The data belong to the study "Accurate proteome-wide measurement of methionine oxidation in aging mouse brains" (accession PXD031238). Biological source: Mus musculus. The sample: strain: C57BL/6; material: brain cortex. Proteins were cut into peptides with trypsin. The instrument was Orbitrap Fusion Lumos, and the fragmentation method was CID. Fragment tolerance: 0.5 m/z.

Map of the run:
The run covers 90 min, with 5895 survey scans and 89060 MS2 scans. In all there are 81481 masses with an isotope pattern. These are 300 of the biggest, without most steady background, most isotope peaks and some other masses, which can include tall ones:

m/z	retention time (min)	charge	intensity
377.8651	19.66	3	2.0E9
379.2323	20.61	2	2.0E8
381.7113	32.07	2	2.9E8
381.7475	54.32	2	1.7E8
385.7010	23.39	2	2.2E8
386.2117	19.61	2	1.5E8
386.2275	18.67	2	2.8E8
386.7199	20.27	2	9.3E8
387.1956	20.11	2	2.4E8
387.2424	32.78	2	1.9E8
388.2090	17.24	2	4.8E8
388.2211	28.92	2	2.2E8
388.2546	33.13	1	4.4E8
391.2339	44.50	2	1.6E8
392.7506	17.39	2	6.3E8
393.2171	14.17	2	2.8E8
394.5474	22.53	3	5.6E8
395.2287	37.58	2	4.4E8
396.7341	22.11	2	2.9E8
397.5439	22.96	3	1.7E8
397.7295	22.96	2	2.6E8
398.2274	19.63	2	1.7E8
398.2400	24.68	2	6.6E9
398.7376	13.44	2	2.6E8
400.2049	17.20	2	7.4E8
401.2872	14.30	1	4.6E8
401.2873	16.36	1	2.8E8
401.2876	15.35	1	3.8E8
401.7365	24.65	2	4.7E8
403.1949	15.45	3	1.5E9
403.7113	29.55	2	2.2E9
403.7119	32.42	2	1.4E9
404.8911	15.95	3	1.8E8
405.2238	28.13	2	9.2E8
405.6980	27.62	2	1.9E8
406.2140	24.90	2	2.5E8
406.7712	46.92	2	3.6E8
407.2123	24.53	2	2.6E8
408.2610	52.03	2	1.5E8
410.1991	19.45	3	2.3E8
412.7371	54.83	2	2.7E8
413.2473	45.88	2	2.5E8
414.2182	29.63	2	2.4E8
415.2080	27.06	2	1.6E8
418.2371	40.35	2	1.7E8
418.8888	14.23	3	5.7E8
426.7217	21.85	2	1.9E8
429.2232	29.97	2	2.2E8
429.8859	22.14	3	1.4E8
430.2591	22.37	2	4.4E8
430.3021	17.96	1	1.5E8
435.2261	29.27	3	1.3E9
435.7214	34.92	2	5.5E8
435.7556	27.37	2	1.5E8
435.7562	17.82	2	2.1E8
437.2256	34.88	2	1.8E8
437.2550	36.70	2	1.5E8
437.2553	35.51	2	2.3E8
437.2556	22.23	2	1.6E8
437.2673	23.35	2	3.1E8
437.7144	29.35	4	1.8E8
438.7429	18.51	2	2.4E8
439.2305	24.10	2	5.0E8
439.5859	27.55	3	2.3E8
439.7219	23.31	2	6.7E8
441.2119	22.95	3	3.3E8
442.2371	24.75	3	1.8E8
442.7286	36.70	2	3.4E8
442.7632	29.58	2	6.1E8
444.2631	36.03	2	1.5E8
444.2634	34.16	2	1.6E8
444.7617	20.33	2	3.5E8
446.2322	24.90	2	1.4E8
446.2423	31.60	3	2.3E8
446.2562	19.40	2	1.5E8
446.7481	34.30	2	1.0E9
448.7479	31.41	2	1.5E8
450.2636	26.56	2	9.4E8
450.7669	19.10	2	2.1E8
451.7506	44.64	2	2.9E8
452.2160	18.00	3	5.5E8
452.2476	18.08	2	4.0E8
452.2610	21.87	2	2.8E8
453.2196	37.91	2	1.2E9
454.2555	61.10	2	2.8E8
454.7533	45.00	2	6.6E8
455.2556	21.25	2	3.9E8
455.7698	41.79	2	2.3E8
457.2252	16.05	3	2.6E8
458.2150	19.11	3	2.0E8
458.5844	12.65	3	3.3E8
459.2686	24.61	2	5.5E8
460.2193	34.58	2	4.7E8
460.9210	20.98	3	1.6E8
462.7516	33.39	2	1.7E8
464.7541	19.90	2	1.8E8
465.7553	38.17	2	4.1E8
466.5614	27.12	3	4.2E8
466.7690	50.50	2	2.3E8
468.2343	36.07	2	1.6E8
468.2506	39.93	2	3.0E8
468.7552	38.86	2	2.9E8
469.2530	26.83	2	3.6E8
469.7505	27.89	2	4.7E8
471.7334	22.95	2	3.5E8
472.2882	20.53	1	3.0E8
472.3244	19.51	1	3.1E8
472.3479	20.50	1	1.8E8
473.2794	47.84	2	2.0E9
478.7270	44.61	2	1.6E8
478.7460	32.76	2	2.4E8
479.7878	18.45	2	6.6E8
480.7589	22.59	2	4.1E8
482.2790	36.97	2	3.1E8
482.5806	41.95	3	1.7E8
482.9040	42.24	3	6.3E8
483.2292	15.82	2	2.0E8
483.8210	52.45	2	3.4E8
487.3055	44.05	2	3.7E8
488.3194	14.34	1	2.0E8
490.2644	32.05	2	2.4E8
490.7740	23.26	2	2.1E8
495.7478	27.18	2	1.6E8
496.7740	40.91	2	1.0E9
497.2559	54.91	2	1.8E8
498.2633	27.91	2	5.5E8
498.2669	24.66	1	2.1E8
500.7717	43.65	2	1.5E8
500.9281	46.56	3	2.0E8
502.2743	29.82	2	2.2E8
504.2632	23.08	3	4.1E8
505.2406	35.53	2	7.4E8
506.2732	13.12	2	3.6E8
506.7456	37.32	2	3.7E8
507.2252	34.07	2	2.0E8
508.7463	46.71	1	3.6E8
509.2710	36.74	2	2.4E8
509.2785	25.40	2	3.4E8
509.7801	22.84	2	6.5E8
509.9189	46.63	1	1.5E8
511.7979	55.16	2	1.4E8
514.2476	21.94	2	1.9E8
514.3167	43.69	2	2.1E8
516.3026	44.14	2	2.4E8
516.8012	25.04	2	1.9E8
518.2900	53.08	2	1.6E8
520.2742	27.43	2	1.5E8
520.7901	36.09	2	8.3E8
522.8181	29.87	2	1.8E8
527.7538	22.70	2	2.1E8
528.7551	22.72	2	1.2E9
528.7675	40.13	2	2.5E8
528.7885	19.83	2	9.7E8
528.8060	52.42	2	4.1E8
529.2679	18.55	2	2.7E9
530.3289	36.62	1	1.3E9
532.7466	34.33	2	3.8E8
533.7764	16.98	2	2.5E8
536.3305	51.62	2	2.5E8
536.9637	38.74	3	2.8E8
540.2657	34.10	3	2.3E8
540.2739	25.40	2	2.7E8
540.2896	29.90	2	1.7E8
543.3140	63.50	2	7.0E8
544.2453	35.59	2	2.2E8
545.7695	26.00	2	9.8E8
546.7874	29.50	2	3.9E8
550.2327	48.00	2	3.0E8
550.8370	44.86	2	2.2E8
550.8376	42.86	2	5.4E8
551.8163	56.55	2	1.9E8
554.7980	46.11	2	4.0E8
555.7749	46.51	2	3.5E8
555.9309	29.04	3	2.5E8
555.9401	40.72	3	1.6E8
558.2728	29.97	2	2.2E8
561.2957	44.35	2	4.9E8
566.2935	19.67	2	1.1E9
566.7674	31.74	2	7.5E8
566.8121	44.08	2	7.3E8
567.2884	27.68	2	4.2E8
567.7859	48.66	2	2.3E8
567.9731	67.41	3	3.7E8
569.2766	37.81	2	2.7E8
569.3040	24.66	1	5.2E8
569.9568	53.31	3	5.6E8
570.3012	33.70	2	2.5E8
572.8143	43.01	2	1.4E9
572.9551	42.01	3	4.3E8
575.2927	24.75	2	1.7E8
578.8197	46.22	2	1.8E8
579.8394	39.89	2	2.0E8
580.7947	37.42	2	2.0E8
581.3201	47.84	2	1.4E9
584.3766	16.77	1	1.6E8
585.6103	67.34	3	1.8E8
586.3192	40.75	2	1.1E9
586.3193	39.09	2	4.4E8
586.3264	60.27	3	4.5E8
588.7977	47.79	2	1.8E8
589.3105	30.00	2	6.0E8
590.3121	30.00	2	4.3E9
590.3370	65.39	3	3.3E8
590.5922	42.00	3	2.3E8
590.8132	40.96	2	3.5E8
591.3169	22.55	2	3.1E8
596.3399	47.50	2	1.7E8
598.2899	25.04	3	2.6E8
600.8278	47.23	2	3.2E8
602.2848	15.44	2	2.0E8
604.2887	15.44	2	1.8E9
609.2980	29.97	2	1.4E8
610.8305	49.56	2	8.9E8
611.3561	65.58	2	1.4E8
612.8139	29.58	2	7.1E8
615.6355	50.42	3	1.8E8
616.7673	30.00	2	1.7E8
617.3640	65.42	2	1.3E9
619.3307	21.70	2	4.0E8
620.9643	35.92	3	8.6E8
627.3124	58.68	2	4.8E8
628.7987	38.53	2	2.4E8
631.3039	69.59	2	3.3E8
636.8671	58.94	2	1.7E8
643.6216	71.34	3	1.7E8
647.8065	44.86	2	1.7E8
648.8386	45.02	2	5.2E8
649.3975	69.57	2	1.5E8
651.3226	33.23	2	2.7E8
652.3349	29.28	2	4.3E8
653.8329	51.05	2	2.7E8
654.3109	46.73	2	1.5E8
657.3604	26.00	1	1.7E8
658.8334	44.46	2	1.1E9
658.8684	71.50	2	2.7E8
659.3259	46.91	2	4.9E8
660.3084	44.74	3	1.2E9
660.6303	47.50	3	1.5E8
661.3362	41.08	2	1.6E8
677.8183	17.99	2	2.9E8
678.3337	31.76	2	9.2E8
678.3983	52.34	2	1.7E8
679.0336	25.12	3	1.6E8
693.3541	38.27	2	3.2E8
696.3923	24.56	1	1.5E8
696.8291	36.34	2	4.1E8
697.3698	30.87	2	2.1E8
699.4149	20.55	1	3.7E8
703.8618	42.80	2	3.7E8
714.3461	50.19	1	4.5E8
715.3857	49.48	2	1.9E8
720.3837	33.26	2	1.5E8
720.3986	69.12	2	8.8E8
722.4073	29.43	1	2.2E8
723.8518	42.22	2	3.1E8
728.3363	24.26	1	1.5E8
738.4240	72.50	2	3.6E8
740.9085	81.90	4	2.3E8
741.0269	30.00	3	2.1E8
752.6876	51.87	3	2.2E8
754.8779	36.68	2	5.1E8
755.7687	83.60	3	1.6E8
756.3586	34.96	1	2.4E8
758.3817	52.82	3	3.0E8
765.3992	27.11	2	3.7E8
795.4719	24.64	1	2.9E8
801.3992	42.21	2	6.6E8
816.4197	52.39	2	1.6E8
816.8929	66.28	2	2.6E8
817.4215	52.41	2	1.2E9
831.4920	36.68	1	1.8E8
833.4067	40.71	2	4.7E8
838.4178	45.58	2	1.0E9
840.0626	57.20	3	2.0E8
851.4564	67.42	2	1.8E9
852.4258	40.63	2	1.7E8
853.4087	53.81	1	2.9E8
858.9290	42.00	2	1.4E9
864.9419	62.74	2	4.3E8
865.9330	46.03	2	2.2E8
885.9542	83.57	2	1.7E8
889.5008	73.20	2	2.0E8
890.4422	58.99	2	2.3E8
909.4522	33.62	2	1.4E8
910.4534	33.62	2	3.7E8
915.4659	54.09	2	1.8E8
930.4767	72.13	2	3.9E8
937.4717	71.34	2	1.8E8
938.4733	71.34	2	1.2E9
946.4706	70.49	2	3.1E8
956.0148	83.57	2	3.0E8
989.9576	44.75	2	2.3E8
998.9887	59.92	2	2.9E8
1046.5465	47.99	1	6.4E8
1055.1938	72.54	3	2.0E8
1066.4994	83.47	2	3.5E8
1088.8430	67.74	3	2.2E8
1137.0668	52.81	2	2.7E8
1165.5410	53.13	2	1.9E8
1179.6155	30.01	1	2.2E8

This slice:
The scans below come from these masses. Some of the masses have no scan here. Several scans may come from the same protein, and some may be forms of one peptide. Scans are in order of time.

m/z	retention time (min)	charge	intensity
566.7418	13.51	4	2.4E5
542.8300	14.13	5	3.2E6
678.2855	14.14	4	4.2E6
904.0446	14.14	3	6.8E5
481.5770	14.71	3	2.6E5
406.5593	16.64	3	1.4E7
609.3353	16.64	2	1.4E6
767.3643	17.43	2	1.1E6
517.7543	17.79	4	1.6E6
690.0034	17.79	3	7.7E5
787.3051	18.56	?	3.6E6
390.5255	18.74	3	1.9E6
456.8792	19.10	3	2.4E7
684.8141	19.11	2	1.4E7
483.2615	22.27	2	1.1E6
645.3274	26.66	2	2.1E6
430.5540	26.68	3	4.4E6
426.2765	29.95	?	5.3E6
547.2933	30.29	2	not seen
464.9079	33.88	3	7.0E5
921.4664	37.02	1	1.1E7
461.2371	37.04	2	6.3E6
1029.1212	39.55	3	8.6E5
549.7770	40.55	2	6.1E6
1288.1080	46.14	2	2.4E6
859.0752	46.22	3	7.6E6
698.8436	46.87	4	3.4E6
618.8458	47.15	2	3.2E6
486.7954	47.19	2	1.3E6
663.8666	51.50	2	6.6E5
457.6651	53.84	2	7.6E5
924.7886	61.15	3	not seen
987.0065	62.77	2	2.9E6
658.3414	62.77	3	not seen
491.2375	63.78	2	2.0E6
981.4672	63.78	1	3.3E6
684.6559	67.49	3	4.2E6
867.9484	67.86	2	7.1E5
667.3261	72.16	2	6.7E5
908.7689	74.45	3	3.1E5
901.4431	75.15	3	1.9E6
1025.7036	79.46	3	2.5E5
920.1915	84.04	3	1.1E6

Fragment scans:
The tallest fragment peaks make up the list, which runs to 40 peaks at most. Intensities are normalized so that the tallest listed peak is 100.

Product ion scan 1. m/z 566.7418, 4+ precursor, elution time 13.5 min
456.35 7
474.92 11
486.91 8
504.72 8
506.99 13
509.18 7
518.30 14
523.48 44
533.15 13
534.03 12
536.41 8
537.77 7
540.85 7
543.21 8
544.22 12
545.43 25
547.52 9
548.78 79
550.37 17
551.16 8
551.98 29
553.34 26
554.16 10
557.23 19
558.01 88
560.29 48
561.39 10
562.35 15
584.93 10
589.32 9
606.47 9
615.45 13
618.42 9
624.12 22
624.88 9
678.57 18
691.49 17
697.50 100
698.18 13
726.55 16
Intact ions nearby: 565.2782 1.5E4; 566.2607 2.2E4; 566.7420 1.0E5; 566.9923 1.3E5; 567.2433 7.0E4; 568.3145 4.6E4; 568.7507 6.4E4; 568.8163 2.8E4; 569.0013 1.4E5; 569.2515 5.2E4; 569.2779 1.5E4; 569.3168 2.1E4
Ions assigned: [(456.35, "y4"), (474.92, "b10^2+ or y9^2+"), (518.30, "b11^2+ or y10^2+"), (537.77, "b12-H2O^2+"), (615.45, "y12^2+ or b13^2+"), (697.50, "y21^3+ or b22^3+")]
Proposed peptides:
1) SSGYSQHGSGSGHSSGYGQHGSR (favoured)

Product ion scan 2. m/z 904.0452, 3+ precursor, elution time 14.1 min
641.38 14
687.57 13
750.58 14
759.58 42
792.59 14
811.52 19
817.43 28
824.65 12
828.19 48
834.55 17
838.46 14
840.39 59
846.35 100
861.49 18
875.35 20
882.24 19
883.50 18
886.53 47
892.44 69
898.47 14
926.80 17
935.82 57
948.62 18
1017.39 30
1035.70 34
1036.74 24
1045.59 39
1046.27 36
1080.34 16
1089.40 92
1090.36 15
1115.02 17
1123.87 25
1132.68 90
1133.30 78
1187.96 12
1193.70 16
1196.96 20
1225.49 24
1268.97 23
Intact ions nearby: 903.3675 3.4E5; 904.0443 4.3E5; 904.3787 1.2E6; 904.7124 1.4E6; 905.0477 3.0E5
Ions assigned: [(641.38, "y6"), (687.57, "y14^2+"), (759.58, "y16^2+"), (828.19, "y17^2+"), (838.46, "b18^2+"), (846.35, "y26^3+ or b27^3+"), (861.49, "y8"), (875.35, "y27^3+"), (882.24, "b19^2+"), (935.82, "y19^2+"), (948.62, "y9"), (1017.39, "y20^2+ or y10-H2O"), (1035.70, "b22^2+ or y10"), (1045.59, "y21^2+"), (1089.40, "y22^2+"), (1132.68, "y23^2+"), (1196.96, "y24^2+ or b25^2+"), (1225.49, "y25^2+ or b26^2+"), (1268.97, "b27^2+ or y26^2+")]
Proposed peptides:
1) SSSGQSSGYSQHGSGSGHSSGYGQHGSR (secure)

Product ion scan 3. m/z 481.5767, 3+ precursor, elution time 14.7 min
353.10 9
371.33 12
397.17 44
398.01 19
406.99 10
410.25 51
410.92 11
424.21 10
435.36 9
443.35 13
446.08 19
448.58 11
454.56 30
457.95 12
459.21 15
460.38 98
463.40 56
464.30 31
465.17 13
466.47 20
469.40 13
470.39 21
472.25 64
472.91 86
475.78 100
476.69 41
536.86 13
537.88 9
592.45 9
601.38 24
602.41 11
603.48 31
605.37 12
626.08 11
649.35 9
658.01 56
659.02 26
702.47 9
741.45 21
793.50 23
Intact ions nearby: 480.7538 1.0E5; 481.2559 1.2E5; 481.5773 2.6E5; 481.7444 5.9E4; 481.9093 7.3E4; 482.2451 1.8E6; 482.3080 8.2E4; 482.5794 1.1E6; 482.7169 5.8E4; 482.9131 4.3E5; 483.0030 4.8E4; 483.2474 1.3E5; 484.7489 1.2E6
Ions assigned: [(371.33, "b7^2+ or b3"), (410.25, "b4-H2O"), (475.78, "prec-H2O^3+"), (536.86, "y10^2+"), (601.38, "y11^2+"), (603.48, "y5"), (658.01, "y12^2+"), (702.47, "y6"), (741.45, "b7")]
Proposed peptides:
1) KLEGGQQVGM(+15.99)HSR (probable)

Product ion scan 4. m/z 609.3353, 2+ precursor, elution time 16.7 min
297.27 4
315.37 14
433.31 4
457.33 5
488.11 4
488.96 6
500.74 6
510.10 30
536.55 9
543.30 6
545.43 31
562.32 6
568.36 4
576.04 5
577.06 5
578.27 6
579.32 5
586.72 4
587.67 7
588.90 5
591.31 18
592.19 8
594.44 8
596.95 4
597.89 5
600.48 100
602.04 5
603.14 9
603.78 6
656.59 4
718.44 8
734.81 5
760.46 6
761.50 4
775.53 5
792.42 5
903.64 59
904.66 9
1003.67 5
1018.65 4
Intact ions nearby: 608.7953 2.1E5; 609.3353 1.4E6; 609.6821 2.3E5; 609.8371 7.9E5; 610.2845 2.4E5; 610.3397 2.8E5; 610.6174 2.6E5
Ions assigned: [(297.27, "y3-H2O"), (315.37, "y3"), (433.31, "b3"), (536.55, "b10^2+"), (545.43, "b4-NH3"), (562.32, "b4"), (600.48, "prec-H2O^2+"), (656.59, "y7"), (718.44, "b6"), (775.53, "b7"), (903.64, "b8"), (904.66, "b8 M+1")]
Proposed peptides:
1) RFEEGVGKPAK (secure)

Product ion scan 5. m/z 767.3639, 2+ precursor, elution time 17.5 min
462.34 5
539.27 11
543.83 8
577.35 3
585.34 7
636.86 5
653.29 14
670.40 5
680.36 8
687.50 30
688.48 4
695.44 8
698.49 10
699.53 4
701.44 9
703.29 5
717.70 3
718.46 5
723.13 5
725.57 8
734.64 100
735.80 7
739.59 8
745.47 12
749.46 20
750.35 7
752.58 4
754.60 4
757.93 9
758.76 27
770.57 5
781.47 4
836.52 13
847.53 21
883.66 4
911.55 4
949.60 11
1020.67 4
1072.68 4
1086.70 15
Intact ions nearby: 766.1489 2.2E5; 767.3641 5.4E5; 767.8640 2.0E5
Ions assigned: [(462.34, "y4"), (585.34, "b6"), (680.36, "b7-H2O"), (687.50, "y6"), (688.48, "y6 M+1"), (698.49, "b7"), (699.53, "b7 M+1"), (723.13, "y13^2+")]
Proposed peptides:
1) SSSSVHLM(+15.99)PQSNNK picked at isotope +2 (favoured)

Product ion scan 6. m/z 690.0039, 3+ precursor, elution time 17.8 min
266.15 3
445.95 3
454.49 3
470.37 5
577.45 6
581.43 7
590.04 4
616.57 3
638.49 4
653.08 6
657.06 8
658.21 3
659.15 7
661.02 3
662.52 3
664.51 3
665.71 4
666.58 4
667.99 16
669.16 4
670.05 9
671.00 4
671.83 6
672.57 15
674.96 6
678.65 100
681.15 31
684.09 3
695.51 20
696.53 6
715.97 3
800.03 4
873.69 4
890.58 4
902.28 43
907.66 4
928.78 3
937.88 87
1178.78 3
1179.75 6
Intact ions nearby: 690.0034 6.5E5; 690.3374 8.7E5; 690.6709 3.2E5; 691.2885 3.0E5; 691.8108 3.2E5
Ions assigned: [(266.15, "b3"), (445.95, "b9^2+"), (454.49, "y9^2+"), (470.37, "y4"), (590.04, "y12^2+"), (638.49, "y6"), (664.51, "b7"), (678.65, "b14-H2O^2+"), (695.51, "y7"), (696.53, "y7 M+1"), (715.97, "b15^2+"), (800.03, "b17^2+"), (873.69, "y17^2+"), (902.28, "y18^2+"), (907.66, "y9"), (937.88, "y19^2+"), (1178.78, "y12")]
Proposed peptides:
1) GHAGGQRPEPSSPDGPAPPTR (probable)

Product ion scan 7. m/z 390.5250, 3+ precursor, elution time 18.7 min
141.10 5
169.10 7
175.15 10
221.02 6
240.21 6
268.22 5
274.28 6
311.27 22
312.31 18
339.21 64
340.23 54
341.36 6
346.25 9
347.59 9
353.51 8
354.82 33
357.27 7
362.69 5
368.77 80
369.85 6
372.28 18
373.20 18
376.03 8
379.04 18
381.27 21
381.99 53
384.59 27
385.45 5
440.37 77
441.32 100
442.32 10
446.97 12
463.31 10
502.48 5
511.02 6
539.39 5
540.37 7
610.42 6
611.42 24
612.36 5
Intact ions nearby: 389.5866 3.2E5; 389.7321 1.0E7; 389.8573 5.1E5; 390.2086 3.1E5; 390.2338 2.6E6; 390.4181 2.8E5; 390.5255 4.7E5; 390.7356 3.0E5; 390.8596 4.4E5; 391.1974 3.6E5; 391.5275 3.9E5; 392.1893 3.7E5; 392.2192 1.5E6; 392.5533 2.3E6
Ions assigned: [(175.15, "y1"), (274.28, "y2"), (311.27, "y5-H2O^2+"), (368.77, "y6^2+"), (446.97, "y7^2+")]
Proposed peptides:
1) M(+15.99)QRPDSYVR picked at isotope +2 (favoured)

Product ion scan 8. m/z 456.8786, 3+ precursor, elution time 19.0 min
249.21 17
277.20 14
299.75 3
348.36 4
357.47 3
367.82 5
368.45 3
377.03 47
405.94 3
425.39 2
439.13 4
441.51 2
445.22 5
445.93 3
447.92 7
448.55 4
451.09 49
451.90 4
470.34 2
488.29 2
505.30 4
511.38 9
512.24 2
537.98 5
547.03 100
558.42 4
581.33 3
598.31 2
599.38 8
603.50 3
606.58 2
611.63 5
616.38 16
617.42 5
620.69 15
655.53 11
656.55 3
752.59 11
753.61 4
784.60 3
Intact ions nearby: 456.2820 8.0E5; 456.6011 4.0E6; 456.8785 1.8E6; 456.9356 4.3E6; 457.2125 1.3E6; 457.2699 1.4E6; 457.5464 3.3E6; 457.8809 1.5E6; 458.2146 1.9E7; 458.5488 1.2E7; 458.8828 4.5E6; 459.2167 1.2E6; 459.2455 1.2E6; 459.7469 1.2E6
Ions assigned: [(377.03, "b6^2+"), (451.09, "prec-H2O^3+"), (488.29, "y4"), (616.38, "y5"), (617.42, "y5 M+1"), (620.69, "y10^2+")]
Proposed peptides:
1) EEPCFFQVNQK (probable)

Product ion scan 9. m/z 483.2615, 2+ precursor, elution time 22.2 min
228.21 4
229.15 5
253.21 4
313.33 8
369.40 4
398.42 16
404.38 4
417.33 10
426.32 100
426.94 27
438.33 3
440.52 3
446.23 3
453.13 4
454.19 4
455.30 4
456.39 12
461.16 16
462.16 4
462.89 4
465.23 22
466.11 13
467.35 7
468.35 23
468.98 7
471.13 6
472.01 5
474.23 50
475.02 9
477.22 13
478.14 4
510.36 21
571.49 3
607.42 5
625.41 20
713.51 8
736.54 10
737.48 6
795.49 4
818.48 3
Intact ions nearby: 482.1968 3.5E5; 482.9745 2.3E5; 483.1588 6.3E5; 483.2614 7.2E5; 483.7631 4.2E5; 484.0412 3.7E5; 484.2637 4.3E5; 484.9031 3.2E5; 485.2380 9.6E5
Ions assigned: [(228.21, "b3"), (253.21, "y2"), (313.33, "y5^2+ or a4"), (398.42, "y7^2+"), (426.94, "y8^2+"), (438.33, "b5-H2O"), (456.39, "b5"), (474.23, "prec-H2O^2+"), (510.36, "y4"), (607.42, "y5-H2O"), (625.41, "y5"), (713.51, "b7"), (795.49, "y7")]
Proposed peptides:
1) LGGLDTRPH (secure)

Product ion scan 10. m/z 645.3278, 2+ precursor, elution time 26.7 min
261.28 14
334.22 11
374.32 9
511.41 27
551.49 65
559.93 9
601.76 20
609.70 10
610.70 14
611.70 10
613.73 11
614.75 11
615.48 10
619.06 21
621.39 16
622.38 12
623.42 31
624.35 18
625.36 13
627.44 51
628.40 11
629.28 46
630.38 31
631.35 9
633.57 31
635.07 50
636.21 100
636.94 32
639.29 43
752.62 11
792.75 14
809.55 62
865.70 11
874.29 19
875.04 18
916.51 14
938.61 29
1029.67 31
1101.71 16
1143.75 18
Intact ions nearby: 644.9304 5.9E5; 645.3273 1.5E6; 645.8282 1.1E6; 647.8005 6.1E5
Ions assigned: [(261.28, "y2"), (334.22, "b3-H2O"), (374.32, "y3"), (511.41, "y4"), (551.49, "y9^2+"), (636.21, "prec-H2O^2+"), (639.29, "y5"), (752.62, "y6"), (809.55, "y7"), (916.51, "b8"), (938.61, "y8"), (1029.67, "b9"), (1101.71, "y9"), (1143.75, "b10")]
Proposed peptides:
1) STYEGLQHLNK (secure)

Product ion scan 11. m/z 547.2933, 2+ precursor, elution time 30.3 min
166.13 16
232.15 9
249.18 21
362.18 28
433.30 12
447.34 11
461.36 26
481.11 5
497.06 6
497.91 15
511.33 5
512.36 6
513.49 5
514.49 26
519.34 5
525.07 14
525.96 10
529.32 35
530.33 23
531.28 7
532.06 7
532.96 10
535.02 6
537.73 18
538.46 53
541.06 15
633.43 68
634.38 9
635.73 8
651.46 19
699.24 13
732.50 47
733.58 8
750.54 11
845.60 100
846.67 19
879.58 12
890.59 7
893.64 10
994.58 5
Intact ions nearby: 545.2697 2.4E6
Ions assigned: [(447.34, "y5"), (497.06, "y10^2+"), (633.43, "y7"), (634.38, "y7 M+1"), (732.50, "y8"), (733.58, "y8 M+1"), (845.60, "y9"), (846.67, "y9 M+1")]
Proposed peptides:
1) VM(+15.99)LVGESGVGK picked at isotope +2 (probable)

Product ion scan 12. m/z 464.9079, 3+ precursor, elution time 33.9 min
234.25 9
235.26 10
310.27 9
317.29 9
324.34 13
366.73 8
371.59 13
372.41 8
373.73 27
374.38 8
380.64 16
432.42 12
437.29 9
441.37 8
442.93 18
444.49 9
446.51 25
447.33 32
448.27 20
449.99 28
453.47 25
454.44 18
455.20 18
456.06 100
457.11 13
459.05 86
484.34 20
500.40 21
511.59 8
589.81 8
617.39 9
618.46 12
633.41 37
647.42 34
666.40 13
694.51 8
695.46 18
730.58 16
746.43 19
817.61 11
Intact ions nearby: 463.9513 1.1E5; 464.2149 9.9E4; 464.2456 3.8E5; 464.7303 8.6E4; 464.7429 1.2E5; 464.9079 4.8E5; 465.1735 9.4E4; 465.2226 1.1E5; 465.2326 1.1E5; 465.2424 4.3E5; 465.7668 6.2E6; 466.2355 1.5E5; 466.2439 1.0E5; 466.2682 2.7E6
Ions assigned: [(310.27, "y2"), (324.34, "b6^2+ or b3-H2O"), (380.64, "b7^2+"), (446.51, "y7^2+"), (484.34, "y4"), (500.40, "b5"), (647.42, "b6")]
Proposed peptides:
1) KVNTGFLM(+15.99)SSYK picked at isotope +2 (probable)

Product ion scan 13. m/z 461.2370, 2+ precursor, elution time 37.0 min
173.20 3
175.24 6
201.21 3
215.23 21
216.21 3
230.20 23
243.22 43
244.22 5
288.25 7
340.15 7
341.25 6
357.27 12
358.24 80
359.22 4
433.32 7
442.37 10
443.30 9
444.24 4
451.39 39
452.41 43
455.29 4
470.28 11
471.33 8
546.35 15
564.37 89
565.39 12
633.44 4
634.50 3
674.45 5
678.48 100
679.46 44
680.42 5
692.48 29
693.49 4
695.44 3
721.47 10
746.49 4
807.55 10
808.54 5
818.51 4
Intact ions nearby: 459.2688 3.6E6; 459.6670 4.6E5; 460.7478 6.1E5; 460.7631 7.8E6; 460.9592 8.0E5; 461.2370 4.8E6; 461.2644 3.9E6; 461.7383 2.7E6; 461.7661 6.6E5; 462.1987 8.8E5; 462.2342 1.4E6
Ions assigned: [(173.20, "a2"), (201.21, "b2"), (230.20, "y2"), (288.25, "b3"), (340.15, "y3-H2O"), (358.24, "y3"), (359.22, "y3 M+1"), (433.32, "b4-H2O"), (451.39, "b4"), (452.41, "prec-H2O^2+"), (471.33, "y4"), (546.35, "b5-H2O"), (564.37, "b5"), (565.39, "b5 M+1"), (674.45, "b6-H2O"), (692.48, "b6"), (693.49, "b6 M+1"), (721.47, "y6")]
Proposed peptides:
1) SISYIQPN (secure)

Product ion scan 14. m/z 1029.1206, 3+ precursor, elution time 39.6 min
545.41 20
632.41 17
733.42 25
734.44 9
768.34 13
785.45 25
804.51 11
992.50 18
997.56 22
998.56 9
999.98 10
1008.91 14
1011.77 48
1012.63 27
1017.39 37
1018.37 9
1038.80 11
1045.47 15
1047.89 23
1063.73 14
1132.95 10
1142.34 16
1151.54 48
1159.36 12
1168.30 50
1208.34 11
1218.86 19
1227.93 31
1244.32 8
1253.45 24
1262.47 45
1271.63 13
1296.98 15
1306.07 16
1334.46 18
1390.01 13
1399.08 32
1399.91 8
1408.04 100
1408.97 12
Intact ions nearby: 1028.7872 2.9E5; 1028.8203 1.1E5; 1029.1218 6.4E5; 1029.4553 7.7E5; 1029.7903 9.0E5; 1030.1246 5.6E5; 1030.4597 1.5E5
Ions assigned: [(545.41, "y5"), (632.41, "y6"), (733.42, "y7"), (734.44, "y7 M+1"), (804.51, "y8"), (992.50, "y10"), (1011.77, "b19^2+"), (1063.73, "y11"), (1151.54, "y23^2+"), (1244.32, "y25^2+")]
Proposed peptides:
1) TFSDM(+15.99)ANPDPDGSQN(+0.98)SLQVASTATSSGEPR picked at isotope +1 (uncertain)
2) TFSDM(+15.99)ANPDPDGSQNSLQ(+0.98)VASTATSSGEPR picked at isotope +1 (outside chance)
3) TFSDM(+15.99)ANPDPDGSQ(+0.98)NSLQVASTATSSGEPR picked at isotope +1 (outside chance)
4) TFSDM(+15.99)ANPDPDGSQNSLQVASTATSSGEPR picked at isotope +2 (outside chance)
The 1 Da shift has two readings: isotope or deamidation.

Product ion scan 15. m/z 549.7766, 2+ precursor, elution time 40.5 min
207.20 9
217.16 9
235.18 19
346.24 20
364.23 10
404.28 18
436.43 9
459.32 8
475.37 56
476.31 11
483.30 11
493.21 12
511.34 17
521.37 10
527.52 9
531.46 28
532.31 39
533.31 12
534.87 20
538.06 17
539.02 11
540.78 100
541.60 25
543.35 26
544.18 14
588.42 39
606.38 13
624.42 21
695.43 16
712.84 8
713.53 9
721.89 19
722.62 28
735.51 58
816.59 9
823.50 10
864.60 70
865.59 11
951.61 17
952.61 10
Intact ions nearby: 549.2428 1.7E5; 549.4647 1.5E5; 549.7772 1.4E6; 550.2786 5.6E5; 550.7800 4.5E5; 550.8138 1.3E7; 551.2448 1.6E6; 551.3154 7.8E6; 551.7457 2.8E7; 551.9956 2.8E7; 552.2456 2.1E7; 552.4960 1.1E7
Ions assigned: [(207.20, "a2"), (217.16, "b2-H2O"), (235.18, "b2"), (346.24, "b3-H2O"), (364.23, "b3"), (404.28, "y3"), (475.37, "y4"), (476.31, "y4 M+1"), (483.30, "a4"), (511.34, "b4"), (540.78, "prec-H2O^2+"), (588.42, "y5"), (606.38, "b5-H2O"), (624.42, "b5"), (695.43, "b6"), (735.51, "y6"), (823.50, "b7"), (864.60, "y7"), (865.59, "y7 M+1"), (951.61, "y8")]
Proposed peptides:
1) FSEFLAQEK (secure)

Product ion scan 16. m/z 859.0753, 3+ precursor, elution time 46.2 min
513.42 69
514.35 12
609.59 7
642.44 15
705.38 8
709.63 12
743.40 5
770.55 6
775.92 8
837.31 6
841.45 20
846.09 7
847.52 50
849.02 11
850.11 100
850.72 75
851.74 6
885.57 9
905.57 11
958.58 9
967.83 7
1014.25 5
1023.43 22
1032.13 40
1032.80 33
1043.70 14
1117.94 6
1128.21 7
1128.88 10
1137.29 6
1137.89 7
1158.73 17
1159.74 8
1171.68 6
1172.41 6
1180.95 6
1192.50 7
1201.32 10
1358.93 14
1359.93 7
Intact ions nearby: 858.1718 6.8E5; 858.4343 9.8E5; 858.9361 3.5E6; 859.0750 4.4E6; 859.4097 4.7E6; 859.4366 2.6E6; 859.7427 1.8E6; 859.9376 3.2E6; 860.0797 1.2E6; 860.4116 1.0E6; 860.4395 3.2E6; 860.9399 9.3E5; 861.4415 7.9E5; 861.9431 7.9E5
Ions assigned: [(513.42, "y4"), (514.35, "y4 M+1"), (609.59, "y11^2+"), (642.44, "y5"), (709.63, "y13^2+"), (743.40, "b7"), (770.55, "y6"), (846.09, "b17^2+"), (885.57, "y7"), (958.58, "b9"), (967.83, "b19^2+"), (1032.13, "b20^2+"), (1043.70, "y9"), (1158.73, "b11"), (1159.74, "b11 M+1"), (1171.68, "y22-H2O^2+"), (1180.95, "y22^2+"), (1201.32, "b23^2+"), (1358.93, "b13"), (1359.93, "b13 M+1")]
Proposed peptides:
1) TNSPDLDSQSLSLSSGTDQEPLQR (probable)

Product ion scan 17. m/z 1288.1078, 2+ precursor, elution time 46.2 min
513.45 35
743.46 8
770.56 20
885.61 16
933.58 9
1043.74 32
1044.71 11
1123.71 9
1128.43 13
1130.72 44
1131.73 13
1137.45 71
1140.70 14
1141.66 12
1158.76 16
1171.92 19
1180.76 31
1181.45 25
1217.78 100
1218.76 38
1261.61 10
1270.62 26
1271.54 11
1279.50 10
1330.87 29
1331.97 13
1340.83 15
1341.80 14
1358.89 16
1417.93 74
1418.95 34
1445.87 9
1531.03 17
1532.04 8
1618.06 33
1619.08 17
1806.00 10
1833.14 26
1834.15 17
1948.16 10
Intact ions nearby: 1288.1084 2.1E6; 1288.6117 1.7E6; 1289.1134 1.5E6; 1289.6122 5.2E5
Same neutral mass as scan 16, in a different charge state and at about the same time. Shared peaks include that scan's b7, b11, b13, y4, y6, y7, y9 and y22^2+.
Ions assigned: [(513.45, "y4"), (743.46, "b7"), (770.56, "y6"), (885.61, "y7"), (1043.74, "y9"), (1044.71, "y9 M+1"), (1128.43, "y21-H2O^2+"), (1130.72, "y10"), (1131.73, "y10 M+1"), (1137.45, "y21^2+"), (1140.70, "b11-H2O"), (1158.76, "b11"), (1171.92, "y22-H2O^2+"), (1180.76, "y22^2+"), (1217.78, "y11"), (1218.76, "y11 M+1"), (1279.50, "prec-H2O^2+"), (1330.87, "y12"), (1331.97, "y12 M+1"), (1340.83, "b13-H2O"), (1358.89, "b13"), (1417.93, "y13"), (1418.95, "y13 M+1"), (1445.87, "b14"), (1531.03, "y14"), (1532.04, "y14 M+1"), (1618.06, "y15"), (1619.08, "y15 M+1"), (1806.00, "b18"), (1833.14, "y17"), (1834.15, "y17 M+1"), (1948.16, "y18")]
Proposed peptides:
1) TNSPDLDSQSLSLSSGTDQEPLQR (secure)

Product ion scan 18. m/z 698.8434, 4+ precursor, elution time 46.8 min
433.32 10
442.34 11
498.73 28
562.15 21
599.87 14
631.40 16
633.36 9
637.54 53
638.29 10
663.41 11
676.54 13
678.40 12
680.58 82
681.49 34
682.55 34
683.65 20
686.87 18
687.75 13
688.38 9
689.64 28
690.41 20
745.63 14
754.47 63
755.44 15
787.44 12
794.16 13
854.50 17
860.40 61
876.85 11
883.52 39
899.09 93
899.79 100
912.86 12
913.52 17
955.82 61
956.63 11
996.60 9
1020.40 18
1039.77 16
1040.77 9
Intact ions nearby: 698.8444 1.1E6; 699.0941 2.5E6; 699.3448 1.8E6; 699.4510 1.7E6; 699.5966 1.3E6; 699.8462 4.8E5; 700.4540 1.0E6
Ions assigned: [(562.15, "b15^3+"), (599.87, "b16^3+"), (637.54, "b11^2+ or b17^3+"), (680.58, "b18^3+"), (745.63, "b13^2+"), (754.47, "y20^3+"), (794.16, "b14^2+"), (899.09, "b16^2+"), (955.82, "b17^2+"), (1020.40, "b18^2+"), (1039.77, "b19-H2O^2+")]
Proposed peptides:
1) TILSDDWKDAKTDPPIIEGNM(+15.99)ESAK picked at isotope +2 (uncertain)

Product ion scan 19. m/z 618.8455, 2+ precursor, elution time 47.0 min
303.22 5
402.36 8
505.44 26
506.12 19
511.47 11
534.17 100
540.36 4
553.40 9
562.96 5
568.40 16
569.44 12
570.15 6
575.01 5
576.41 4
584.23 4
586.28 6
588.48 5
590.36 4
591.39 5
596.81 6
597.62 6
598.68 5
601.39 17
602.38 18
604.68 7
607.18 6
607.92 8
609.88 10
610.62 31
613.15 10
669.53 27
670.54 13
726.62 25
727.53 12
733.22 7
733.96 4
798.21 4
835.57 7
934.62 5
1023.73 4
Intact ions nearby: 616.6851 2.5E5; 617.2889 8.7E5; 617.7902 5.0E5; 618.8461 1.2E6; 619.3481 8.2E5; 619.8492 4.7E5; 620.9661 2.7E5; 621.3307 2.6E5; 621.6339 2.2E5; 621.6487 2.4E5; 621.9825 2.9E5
Ions assigned: [(303.22, "y2"), (402.36, "y3"), (505.44, "y9^2+"), (511.47, "b5"), (534.17, "y10^2+"), (540.36, "a6"), (568.40, "b6"), (609.88, "prec-H2O^2+"), (669.53, "y6"), (670.54, "y6 M+1"), (726.62, "y7"), (727.53, "y7 M+1"), (835.57, "b9"), (934.62, "b10")]
Proposed peptides:
1) VAGPWGPGLVQR (secure)

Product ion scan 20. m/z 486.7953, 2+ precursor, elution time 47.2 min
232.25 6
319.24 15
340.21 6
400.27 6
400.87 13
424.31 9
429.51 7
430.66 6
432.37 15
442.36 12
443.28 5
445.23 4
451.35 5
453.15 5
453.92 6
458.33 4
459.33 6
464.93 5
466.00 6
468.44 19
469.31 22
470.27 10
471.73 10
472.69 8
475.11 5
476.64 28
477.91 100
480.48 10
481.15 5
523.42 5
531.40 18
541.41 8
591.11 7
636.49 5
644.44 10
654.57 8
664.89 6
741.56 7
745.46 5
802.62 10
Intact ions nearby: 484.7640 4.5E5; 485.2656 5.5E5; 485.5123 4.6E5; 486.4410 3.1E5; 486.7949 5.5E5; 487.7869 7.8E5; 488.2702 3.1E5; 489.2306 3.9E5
Ions assigned: [(232.25, "y2"), (319.24, "y3"), (424.31, "b5-H2O"), (432.37, "y4"), (442.36, "b5"), (443.28, "b5 M+1"), (458.33, "y9^2+"), (477.91, "prec-H2O^2+"), (523.42, "b6-H2O"), (531.40, "y5"), (541.41, "b6"), (636.49, "b7-H2O"), (644.44, "y6"), (654.57, "b7"), (741.56, "b8"), (745.46, "y7"), (802.62, "y8")]
Proposed peptides:
1) GLGTLVLSGR (secure)

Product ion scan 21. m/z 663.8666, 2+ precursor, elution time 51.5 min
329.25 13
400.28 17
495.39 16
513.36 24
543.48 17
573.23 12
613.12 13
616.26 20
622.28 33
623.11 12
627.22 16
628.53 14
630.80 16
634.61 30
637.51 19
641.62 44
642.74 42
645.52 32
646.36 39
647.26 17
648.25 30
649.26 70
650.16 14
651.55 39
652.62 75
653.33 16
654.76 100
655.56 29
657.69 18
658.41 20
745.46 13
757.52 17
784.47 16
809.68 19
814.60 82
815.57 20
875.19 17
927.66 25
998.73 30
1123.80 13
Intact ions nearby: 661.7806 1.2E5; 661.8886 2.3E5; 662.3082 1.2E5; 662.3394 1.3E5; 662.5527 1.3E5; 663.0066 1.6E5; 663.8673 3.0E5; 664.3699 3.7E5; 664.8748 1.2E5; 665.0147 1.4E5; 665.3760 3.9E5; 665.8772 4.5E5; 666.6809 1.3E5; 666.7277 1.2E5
Ions assigned: [(329.25, "b3"), (400.28, "b4"), (495.39, "b5-H2O"), (513.36, "b5"), (543.48, "y5"), (651.55, "b7-H2O"), (654.76, "prec-H2O^2+"), (658.41, "y6"), (757.52, "y7"), (784.47, "b8"), (814.60, "y8"), (815.57, "y8 M+1"), (927.66, "y9"), (998.73, "y10"), (1123.80, "b11")]
Proposed peptides:
1) NTIAIGVDPLEGK (secure)

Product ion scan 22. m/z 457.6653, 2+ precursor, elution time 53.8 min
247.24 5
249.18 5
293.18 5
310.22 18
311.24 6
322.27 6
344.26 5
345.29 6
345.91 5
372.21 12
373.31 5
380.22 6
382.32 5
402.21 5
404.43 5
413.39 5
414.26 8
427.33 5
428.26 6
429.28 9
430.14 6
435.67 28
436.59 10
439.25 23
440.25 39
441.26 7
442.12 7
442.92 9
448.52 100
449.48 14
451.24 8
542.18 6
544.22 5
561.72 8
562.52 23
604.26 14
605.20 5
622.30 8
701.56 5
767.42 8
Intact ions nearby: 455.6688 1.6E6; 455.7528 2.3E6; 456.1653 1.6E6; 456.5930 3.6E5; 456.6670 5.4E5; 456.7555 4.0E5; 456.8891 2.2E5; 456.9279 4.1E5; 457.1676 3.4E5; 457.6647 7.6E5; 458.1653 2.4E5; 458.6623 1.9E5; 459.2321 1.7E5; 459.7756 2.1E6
Ions assigned: no ion series assigned
Proposed peptides: none found

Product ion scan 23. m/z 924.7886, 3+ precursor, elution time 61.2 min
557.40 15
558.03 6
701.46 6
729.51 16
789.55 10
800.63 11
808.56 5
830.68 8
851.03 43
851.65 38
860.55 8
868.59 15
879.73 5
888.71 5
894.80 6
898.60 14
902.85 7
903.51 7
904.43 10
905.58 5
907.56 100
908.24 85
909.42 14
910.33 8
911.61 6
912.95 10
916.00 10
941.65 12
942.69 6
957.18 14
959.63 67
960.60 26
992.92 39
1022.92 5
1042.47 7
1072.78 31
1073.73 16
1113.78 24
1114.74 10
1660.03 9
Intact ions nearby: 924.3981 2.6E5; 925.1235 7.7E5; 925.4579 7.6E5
Ions assigned: [(557.40, "y11^2+"), (729.51, "y7"), (789.55, "b8"), (800.63, "y8"), (830.68, "b17^2+"), (851.03, "y17^2+"), (860.55, "b9"), (898.60, "y18-H2O^2+"), (907.56, "y18^2+"), (911.61, "y9-H2O"), (941.65, "b10-H2O"), (942.69, "b10-H2O M+1"), (957.18, "y19^2+"), (959.63, "b10"), (960.60, "b10 M+1"), (992.92, "y20^2+"), (1022.92, "b21^2+"), (1042.47, "y21^2+"), (1072.78, "b11"), (1073.73, "b11 M+1"), (1113.78, "y11"), (1114.74, "y11 M+1"), (1660.03, "b17")]
Proposed peptides:
1) GDGPYSLVAVIN(+0.98)SAQDAPSEAPTEVGVK (uncertain)
2) GDGPYSLVAVINSAQ(+0.98)DAPSEAPTEVGVK (outside chance)
These differ only in where the modification sits.

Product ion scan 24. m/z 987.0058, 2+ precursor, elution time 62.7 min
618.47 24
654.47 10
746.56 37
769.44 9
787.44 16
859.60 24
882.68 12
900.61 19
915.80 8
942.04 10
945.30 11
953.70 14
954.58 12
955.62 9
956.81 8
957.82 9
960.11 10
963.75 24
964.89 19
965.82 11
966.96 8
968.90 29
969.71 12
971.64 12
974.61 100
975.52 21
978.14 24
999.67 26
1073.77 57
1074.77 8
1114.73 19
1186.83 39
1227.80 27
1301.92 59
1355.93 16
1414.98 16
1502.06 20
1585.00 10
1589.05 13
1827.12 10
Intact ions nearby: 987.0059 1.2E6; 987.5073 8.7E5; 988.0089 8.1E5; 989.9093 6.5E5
Ions assigned: [(618.47, "y5"), (654.47, "b7-H2O"), (746.56, "y6"), (769.44, "b8-H2O"), (787.44, "b8"), (859.60, "y7"), (882.68, "b9-H2O"), (900.61, "b9"), (971.64, "a10"), (974.61, "y8"), (975.52, "y8 M+1"), (978.14, "prec-H2O^2+"), (999.67, "b10"), (1073.77, "y9"), (1074.77, "y9 M+1"), (1114.73, "b11"), (1186.83, "y10"), (1227.80, "b12"), (1301.92, "y11"), (1355.93, "b13"), (1414.98, "y12"), (1502.06, "y13"), (1585.00, "b15"), (1589.05, "y14"), (1827.12, "b17")]
Proposed peptides:
1) GPETSSLDLVDIQTQLEK (secure)

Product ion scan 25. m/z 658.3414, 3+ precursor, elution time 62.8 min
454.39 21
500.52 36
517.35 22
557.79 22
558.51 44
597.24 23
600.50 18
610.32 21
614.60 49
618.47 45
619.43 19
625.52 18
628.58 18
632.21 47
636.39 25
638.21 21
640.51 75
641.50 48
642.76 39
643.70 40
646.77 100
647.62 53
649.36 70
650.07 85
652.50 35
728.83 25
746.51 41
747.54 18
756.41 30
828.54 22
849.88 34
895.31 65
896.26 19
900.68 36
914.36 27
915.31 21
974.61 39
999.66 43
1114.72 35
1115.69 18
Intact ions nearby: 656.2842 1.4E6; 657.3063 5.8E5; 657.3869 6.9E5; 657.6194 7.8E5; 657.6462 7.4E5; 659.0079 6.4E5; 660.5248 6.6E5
Same neutral mass as scan 24, in a different charge state and at about the same time. The peaks in common include scan 24's b9, b10, b11, y5, y6 and y8.
Ions assigned: [(454.39, "b5-H2O"), (500.52, "b10^2+"), (517.35, "y4"), (557.79, "b11^2+"), (600.50, "y5-H2O"), (614.60, "b12^2+"), (618.47, "y5"), (619.43, "y5 M+1"), (652.50, "prec-H2O^3+"), (728.83, "b14^2+"), (746.51, "y6"), (747.54, "y6 M+1"), (849.88, "b16^2+"), (900.68, "b9"), (914.36, "b17^2+"), (974.61, "y8"), (999.66, "b10"), (1114.72, "b11"), (1115.69, "b11 M+1")]
Proposed peptides:
1) GPETSSLDLVDIQTQLEK (probable)

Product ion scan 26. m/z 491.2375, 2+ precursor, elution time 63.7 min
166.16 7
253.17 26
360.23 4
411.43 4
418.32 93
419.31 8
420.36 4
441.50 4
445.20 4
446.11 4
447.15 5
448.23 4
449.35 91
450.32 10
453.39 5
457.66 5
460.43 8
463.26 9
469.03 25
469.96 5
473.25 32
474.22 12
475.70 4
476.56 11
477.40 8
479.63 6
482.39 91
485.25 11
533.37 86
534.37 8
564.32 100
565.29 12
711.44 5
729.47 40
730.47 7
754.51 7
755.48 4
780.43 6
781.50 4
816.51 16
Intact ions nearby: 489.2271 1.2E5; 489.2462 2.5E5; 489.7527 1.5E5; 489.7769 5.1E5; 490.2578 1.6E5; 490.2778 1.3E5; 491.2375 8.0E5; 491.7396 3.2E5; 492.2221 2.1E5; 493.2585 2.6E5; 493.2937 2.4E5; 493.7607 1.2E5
Ions assigned: [(166.16, "y1"), (253.17, "y2"), (418.32, "b5"), (419.31, "b5 M+1"), (449.35, "y4"), (450.32, "y4 M+1"), (482.39, "prec-H2O^2+"), (533.37, "b6"), (534.37, "b6 M+1"), (564.32, "y5"), (565.29, "y5 M+1"), (729.47, "b8"), (730.47, "b8 M+1"), (816.51, "b9")]
Proposed peptides:
1) AGAAFDPVSF (secure)

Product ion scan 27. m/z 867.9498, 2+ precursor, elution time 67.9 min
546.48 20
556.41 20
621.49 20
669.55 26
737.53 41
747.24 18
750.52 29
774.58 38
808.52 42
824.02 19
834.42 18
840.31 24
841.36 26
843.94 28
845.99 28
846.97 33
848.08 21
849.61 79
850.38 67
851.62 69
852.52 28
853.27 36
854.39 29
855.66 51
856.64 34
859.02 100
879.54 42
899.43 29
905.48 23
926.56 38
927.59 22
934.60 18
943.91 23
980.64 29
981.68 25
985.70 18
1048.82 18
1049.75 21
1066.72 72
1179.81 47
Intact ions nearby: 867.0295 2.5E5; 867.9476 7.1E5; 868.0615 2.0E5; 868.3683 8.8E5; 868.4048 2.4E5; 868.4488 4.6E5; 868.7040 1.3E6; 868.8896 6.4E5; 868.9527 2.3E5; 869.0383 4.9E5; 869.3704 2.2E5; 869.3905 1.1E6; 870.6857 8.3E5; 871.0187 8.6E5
Ions assigned: [(556.41, "b5"), (621.49, "y5"), (669.55, "b6"), (747.24, "y13^2+"), (750.52, "y6"), (851.62, "y7"), (852.52, "y7 M+1"), (859.02, "prec-H2O^2+"), (985.70, "b9"), (1066.72, "y9"), (1179.81, "y10")]
Proposed peptides:
1) EIVDVISQTEEGFIR (probable)

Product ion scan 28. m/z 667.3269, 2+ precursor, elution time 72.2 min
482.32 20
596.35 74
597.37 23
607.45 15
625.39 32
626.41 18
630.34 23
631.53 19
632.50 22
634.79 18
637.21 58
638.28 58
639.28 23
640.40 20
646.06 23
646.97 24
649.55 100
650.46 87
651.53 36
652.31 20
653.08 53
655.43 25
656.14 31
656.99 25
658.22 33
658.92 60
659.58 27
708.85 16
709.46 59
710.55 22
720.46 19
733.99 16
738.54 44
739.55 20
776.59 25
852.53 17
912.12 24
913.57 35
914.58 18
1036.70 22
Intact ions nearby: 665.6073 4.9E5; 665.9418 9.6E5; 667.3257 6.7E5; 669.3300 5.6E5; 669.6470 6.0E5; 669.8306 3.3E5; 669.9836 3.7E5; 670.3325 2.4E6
Ions assigned: [(482.32, "y4"), (596.35, "y5"), (597.37, "y5 M+1"), (607.45, "b6-H2O"), (625.39, "b6"), (658.22, "prec-H2O^2+"), (709.46, "y6"), (710.55, "y6 M+1"), (720.46, "b7-H2O"), (738.54, "b7"), (739.55, "b7 M+1"), (852.53, "b8"), (913.57, "y8"), (914.58, "y8 M+1"), (1036.70, "b10")]
Proposed peptides:
1) TTAFGFLNALC[+47.9847]K (outside chance)

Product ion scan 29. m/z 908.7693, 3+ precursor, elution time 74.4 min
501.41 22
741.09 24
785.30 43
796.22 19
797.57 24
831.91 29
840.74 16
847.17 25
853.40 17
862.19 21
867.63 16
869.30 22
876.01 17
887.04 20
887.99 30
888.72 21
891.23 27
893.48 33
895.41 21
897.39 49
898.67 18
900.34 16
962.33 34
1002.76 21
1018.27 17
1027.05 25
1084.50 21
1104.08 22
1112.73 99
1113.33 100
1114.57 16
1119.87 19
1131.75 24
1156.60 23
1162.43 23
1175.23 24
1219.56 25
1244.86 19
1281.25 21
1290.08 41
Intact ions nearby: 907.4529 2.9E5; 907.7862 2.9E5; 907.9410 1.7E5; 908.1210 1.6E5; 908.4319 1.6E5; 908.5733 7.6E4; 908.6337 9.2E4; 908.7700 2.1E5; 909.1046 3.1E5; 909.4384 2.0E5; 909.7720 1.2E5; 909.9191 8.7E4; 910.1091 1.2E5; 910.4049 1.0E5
Ions assigned: no ion series assigned
Proposed peptides: no peptide assigned

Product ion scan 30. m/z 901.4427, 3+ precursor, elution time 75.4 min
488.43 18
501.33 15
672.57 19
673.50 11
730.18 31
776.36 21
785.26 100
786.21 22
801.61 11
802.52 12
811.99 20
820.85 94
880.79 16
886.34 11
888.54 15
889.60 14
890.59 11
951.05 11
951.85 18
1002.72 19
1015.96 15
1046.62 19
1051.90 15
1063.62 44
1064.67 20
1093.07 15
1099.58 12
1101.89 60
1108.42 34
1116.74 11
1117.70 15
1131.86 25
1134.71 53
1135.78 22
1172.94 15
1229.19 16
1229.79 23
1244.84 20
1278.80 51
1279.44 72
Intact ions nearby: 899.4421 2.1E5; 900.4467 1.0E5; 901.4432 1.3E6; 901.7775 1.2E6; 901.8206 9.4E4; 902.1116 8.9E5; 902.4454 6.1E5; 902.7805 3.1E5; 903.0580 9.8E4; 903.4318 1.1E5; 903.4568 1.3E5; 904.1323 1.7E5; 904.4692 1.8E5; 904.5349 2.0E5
Ions assigned: [(488.43, "y4"), (501.33, "b5"), (672.57, "y6"), (730.18, "b15^2+"), (785.26, "y14^2+"), (801.61, "y7"), (802.52, "b8"), (820.85, "y15^2+"), (888.54, "a10 or y8"), (1002.72, "y9"), (1015.96, "y19^2+ or b20^2+"), (1046.62, "b11-NH3"), (1051.90, "b21^2+"), (1063.62, "b11"), (1064.67, "b11 M+1"), (1101.89, "y21^2+"), (1108.42, "b22^2+"), (1131.86, "y10"), (1134.71, "b12"), (1135.78, "b12 M+1"), (1172.94, "b23^2+"), (1229.19, "b24^2+"), (1244.84, "y11"), (1278.80, "b25^2+")]
Proposed peptides:
1) DATNVGDEGGFAPNILENSEALELVK (probable)

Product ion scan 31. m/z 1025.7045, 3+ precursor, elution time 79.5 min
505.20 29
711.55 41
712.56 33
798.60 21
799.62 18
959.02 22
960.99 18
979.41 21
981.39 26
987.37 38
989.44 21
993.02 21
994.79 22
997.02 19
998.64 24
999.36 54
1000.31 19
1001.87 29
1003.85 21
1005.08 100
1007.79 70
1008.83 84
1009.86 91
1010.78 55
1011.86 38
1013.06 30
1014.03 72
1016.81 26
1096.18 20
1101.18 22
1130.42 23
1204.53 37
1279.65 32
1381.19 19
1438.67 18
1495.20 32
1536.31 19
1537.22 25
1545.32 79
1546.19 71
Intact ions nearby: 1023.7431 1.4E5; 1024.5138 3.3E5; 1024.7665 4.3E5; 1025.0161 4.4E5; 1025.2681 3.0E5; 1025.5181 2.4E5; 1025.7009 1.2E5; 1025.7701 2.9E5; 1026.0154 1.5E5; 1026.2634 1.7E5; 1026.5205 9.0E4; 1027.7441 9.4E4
Ions assigned: no ion series assigned
Proposed peptides: unidentified

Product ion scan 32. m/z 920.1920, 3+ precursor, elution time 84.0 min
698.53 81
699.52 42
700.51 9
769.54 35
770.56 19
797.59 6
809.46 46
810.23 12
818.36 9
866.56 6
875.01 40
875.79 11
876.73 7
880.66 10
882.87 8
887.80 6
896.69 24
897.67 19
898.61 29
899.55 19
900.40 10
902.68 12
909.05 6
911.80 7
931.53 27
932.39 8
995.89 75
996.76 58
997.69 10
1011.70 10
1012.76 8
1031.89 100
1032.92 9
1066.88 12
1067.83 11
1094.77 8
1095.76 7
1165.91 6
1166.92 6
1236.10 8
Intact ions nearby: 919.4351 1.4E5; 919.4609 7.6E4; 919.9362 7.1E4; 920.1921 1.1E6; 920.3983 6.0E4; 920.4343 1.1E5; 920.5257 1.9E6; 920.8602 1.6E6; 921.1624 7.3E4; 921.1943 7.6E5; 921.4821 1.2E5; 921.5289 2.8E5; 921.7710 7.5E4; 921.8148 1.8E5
Ions assigned: [(698.53, "y6"), (699.52, "y6 M+1"), (769.54, "y7"), (770.56, "y7 M+1"), (797.59, "b8"), (818.36, "b17^2+"), (875.01, "b18^2+"), (880.66, "y8-H2O"), (882.87, "y17^2+"), (896.69, "b9"), (898.61, "y8"), (899.55, "y8 M+1"), (931.53, "b19^2+"), (995.89, "b20^2+"), (1011.70, "y9"), (1012.76, "y9 M+1"), (1066.88, "y21^2+")]
Proposed peptides:
1) LGELVDGLVVPSALVTAILEAPVTEPR (probable)

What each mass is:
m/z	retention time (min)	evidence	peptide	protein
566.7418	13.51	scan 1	SSGYSQHGSGSGHSSGYGQHGSR (uncertain)	HRNR of Homo sapiens, a contaminant, if the peptide is right
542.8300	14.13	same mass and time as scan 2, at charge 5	SSSGQSSGYSQHGSGSGHSSGYGQHGSR	HRNR of Homo sapiens, a contaminant
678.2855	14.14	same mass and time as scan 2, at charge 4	SSSGQSSGYSQHGSGSGHSSGYGQHGSR	HRNR of Homo sapiens, a contaminant
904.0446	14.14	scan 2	SSSGQSSGYSQHGSGSGHSSGYGQHGSR	HRNR of Homo sapiens, a contaminant
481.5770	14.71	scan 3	KLEGGQQVGM(+15.99)HSR	Nek9
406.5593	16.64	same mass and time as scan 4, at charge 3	RFEEGVGKPAK	Exoc8
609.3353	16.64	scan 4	RFEEGVGKPAK	Exoc8
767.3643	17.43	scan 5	SSSSVHLM(+15.99)PQSNNK picked at isotope +2 (uncertain)	Camk2g, if the peptide is right
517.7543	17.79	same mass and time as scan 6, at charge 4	GHAGGQRPEPSSPDGPAPPTR	Rem2
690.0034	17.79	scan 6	GHAGGQRPEPSSPDGPAPPTR	Rem2
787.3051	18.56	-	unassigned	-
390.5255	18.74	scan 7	M(+15.99)QRPDSYVR picked at isotope +2 (uncertain)	Abhd4, if the peptide is right
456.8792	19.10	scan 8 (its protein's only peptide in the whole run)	EEPCFFQVNQK	Tent2 (rests on one peptide)
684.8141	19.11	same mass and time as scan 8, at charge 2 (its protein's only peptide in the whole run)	EEPCFFQVNQK	Tent2 (rests on one peptide)
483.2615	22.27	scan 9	LGGLDTRPH	Vps52
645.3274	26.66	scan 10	STYEGLQHLNK	Fam81a
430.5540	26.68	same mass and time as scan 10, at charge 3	STYEGLQHLNK	Fam81a
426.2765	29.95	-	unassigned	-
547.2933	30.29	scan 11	VM(+15.99)LVGESGVGK picked at isotope +2	Rem2
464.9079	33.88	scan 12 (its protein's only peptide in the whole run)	KVNTGFLM(+15.99)SSYK picked at isotope +2	Arpin (rests on one peptide)
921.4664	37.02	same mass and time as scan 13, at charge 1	SISYIQPN	Myadm
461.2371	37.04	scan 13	SISYIQPN	Myadm
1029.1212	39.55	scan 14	TFSDM(+15.99)ANPDPDGSQN(+0.98)SLQVASTATSSGEPR picked at isotope +1 (uncertain)	Pitpnm1
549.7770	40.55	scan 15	FSEFLAQEK	Sv2a
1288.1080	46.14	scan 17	TNSPDLDSQSLSLSSGTDQEPLQR	Ablim2
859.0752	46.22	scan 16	TNSPDLDSQSLSLSSGTDQEPLQR	Ablim2
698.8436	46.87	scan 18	TILSDDWKDAKTDPPIIEGNM(+15.99)ESAK picked at isotope +2 (only a guess)	Cntn1, if the peptide is right
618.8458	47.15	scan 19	VAGPWGPGLVQR	Abhd4
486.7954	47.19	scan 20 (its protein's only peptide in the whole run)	GLGTLVLSGR	Tmem278 (rests on one peptide)
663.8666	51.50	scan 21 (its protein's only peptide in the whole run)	NTIAIGVDPLEGK	Lrp4 (rests on one peptide)
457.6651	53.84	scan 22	unassigned	-
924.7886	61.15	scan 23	GDGPYSLVAVIN(+0.98)SAQDAPSEAPTEVGVK (site uncertain)	Cntn1
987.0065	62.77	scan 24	GPETSSLDLVDIQTQLEK	Pex5l
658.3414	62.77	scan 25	GPETSSLDLVDIQTQLEK	Pex5l
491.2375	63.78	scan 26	AGAAFDPVSF	Syngr3
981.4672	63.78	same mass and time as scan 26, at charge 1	AGAAFDPVSF	Syngr3
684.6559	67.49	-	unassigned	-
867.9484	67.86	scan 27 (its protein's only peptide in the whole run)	EIVDVISQTEEGFIR	Ddn (rests on one peptide)
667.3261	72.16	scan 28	TTAFGFLNALC[+47.9847]K (only a guess)	Sv2a, if the peptide is right
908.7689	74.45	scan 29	unassigned	-
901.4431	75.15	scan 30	DATNVGDEGGFAPNILENSEALELVK	Eno2
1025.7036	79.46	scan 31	unassigned	-
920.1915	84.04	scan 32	LGELVDGLVVPSALVTAILEAPVTEPR	Vps52

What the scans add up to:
- Scans 6 and 11: 2 peptides of GTP-binding protein REM 2 (Rem2, Q8VEL9). These scans cover residues 118-128 and 285-305 of its 341 residues.
- Scans 9 and 32: 2 peptides of Vacuolar protein sorting-associated protein 52 homolog (Vps52, Q8C754). These scans cover residues 168-194 and 499-507 of its 723 residues.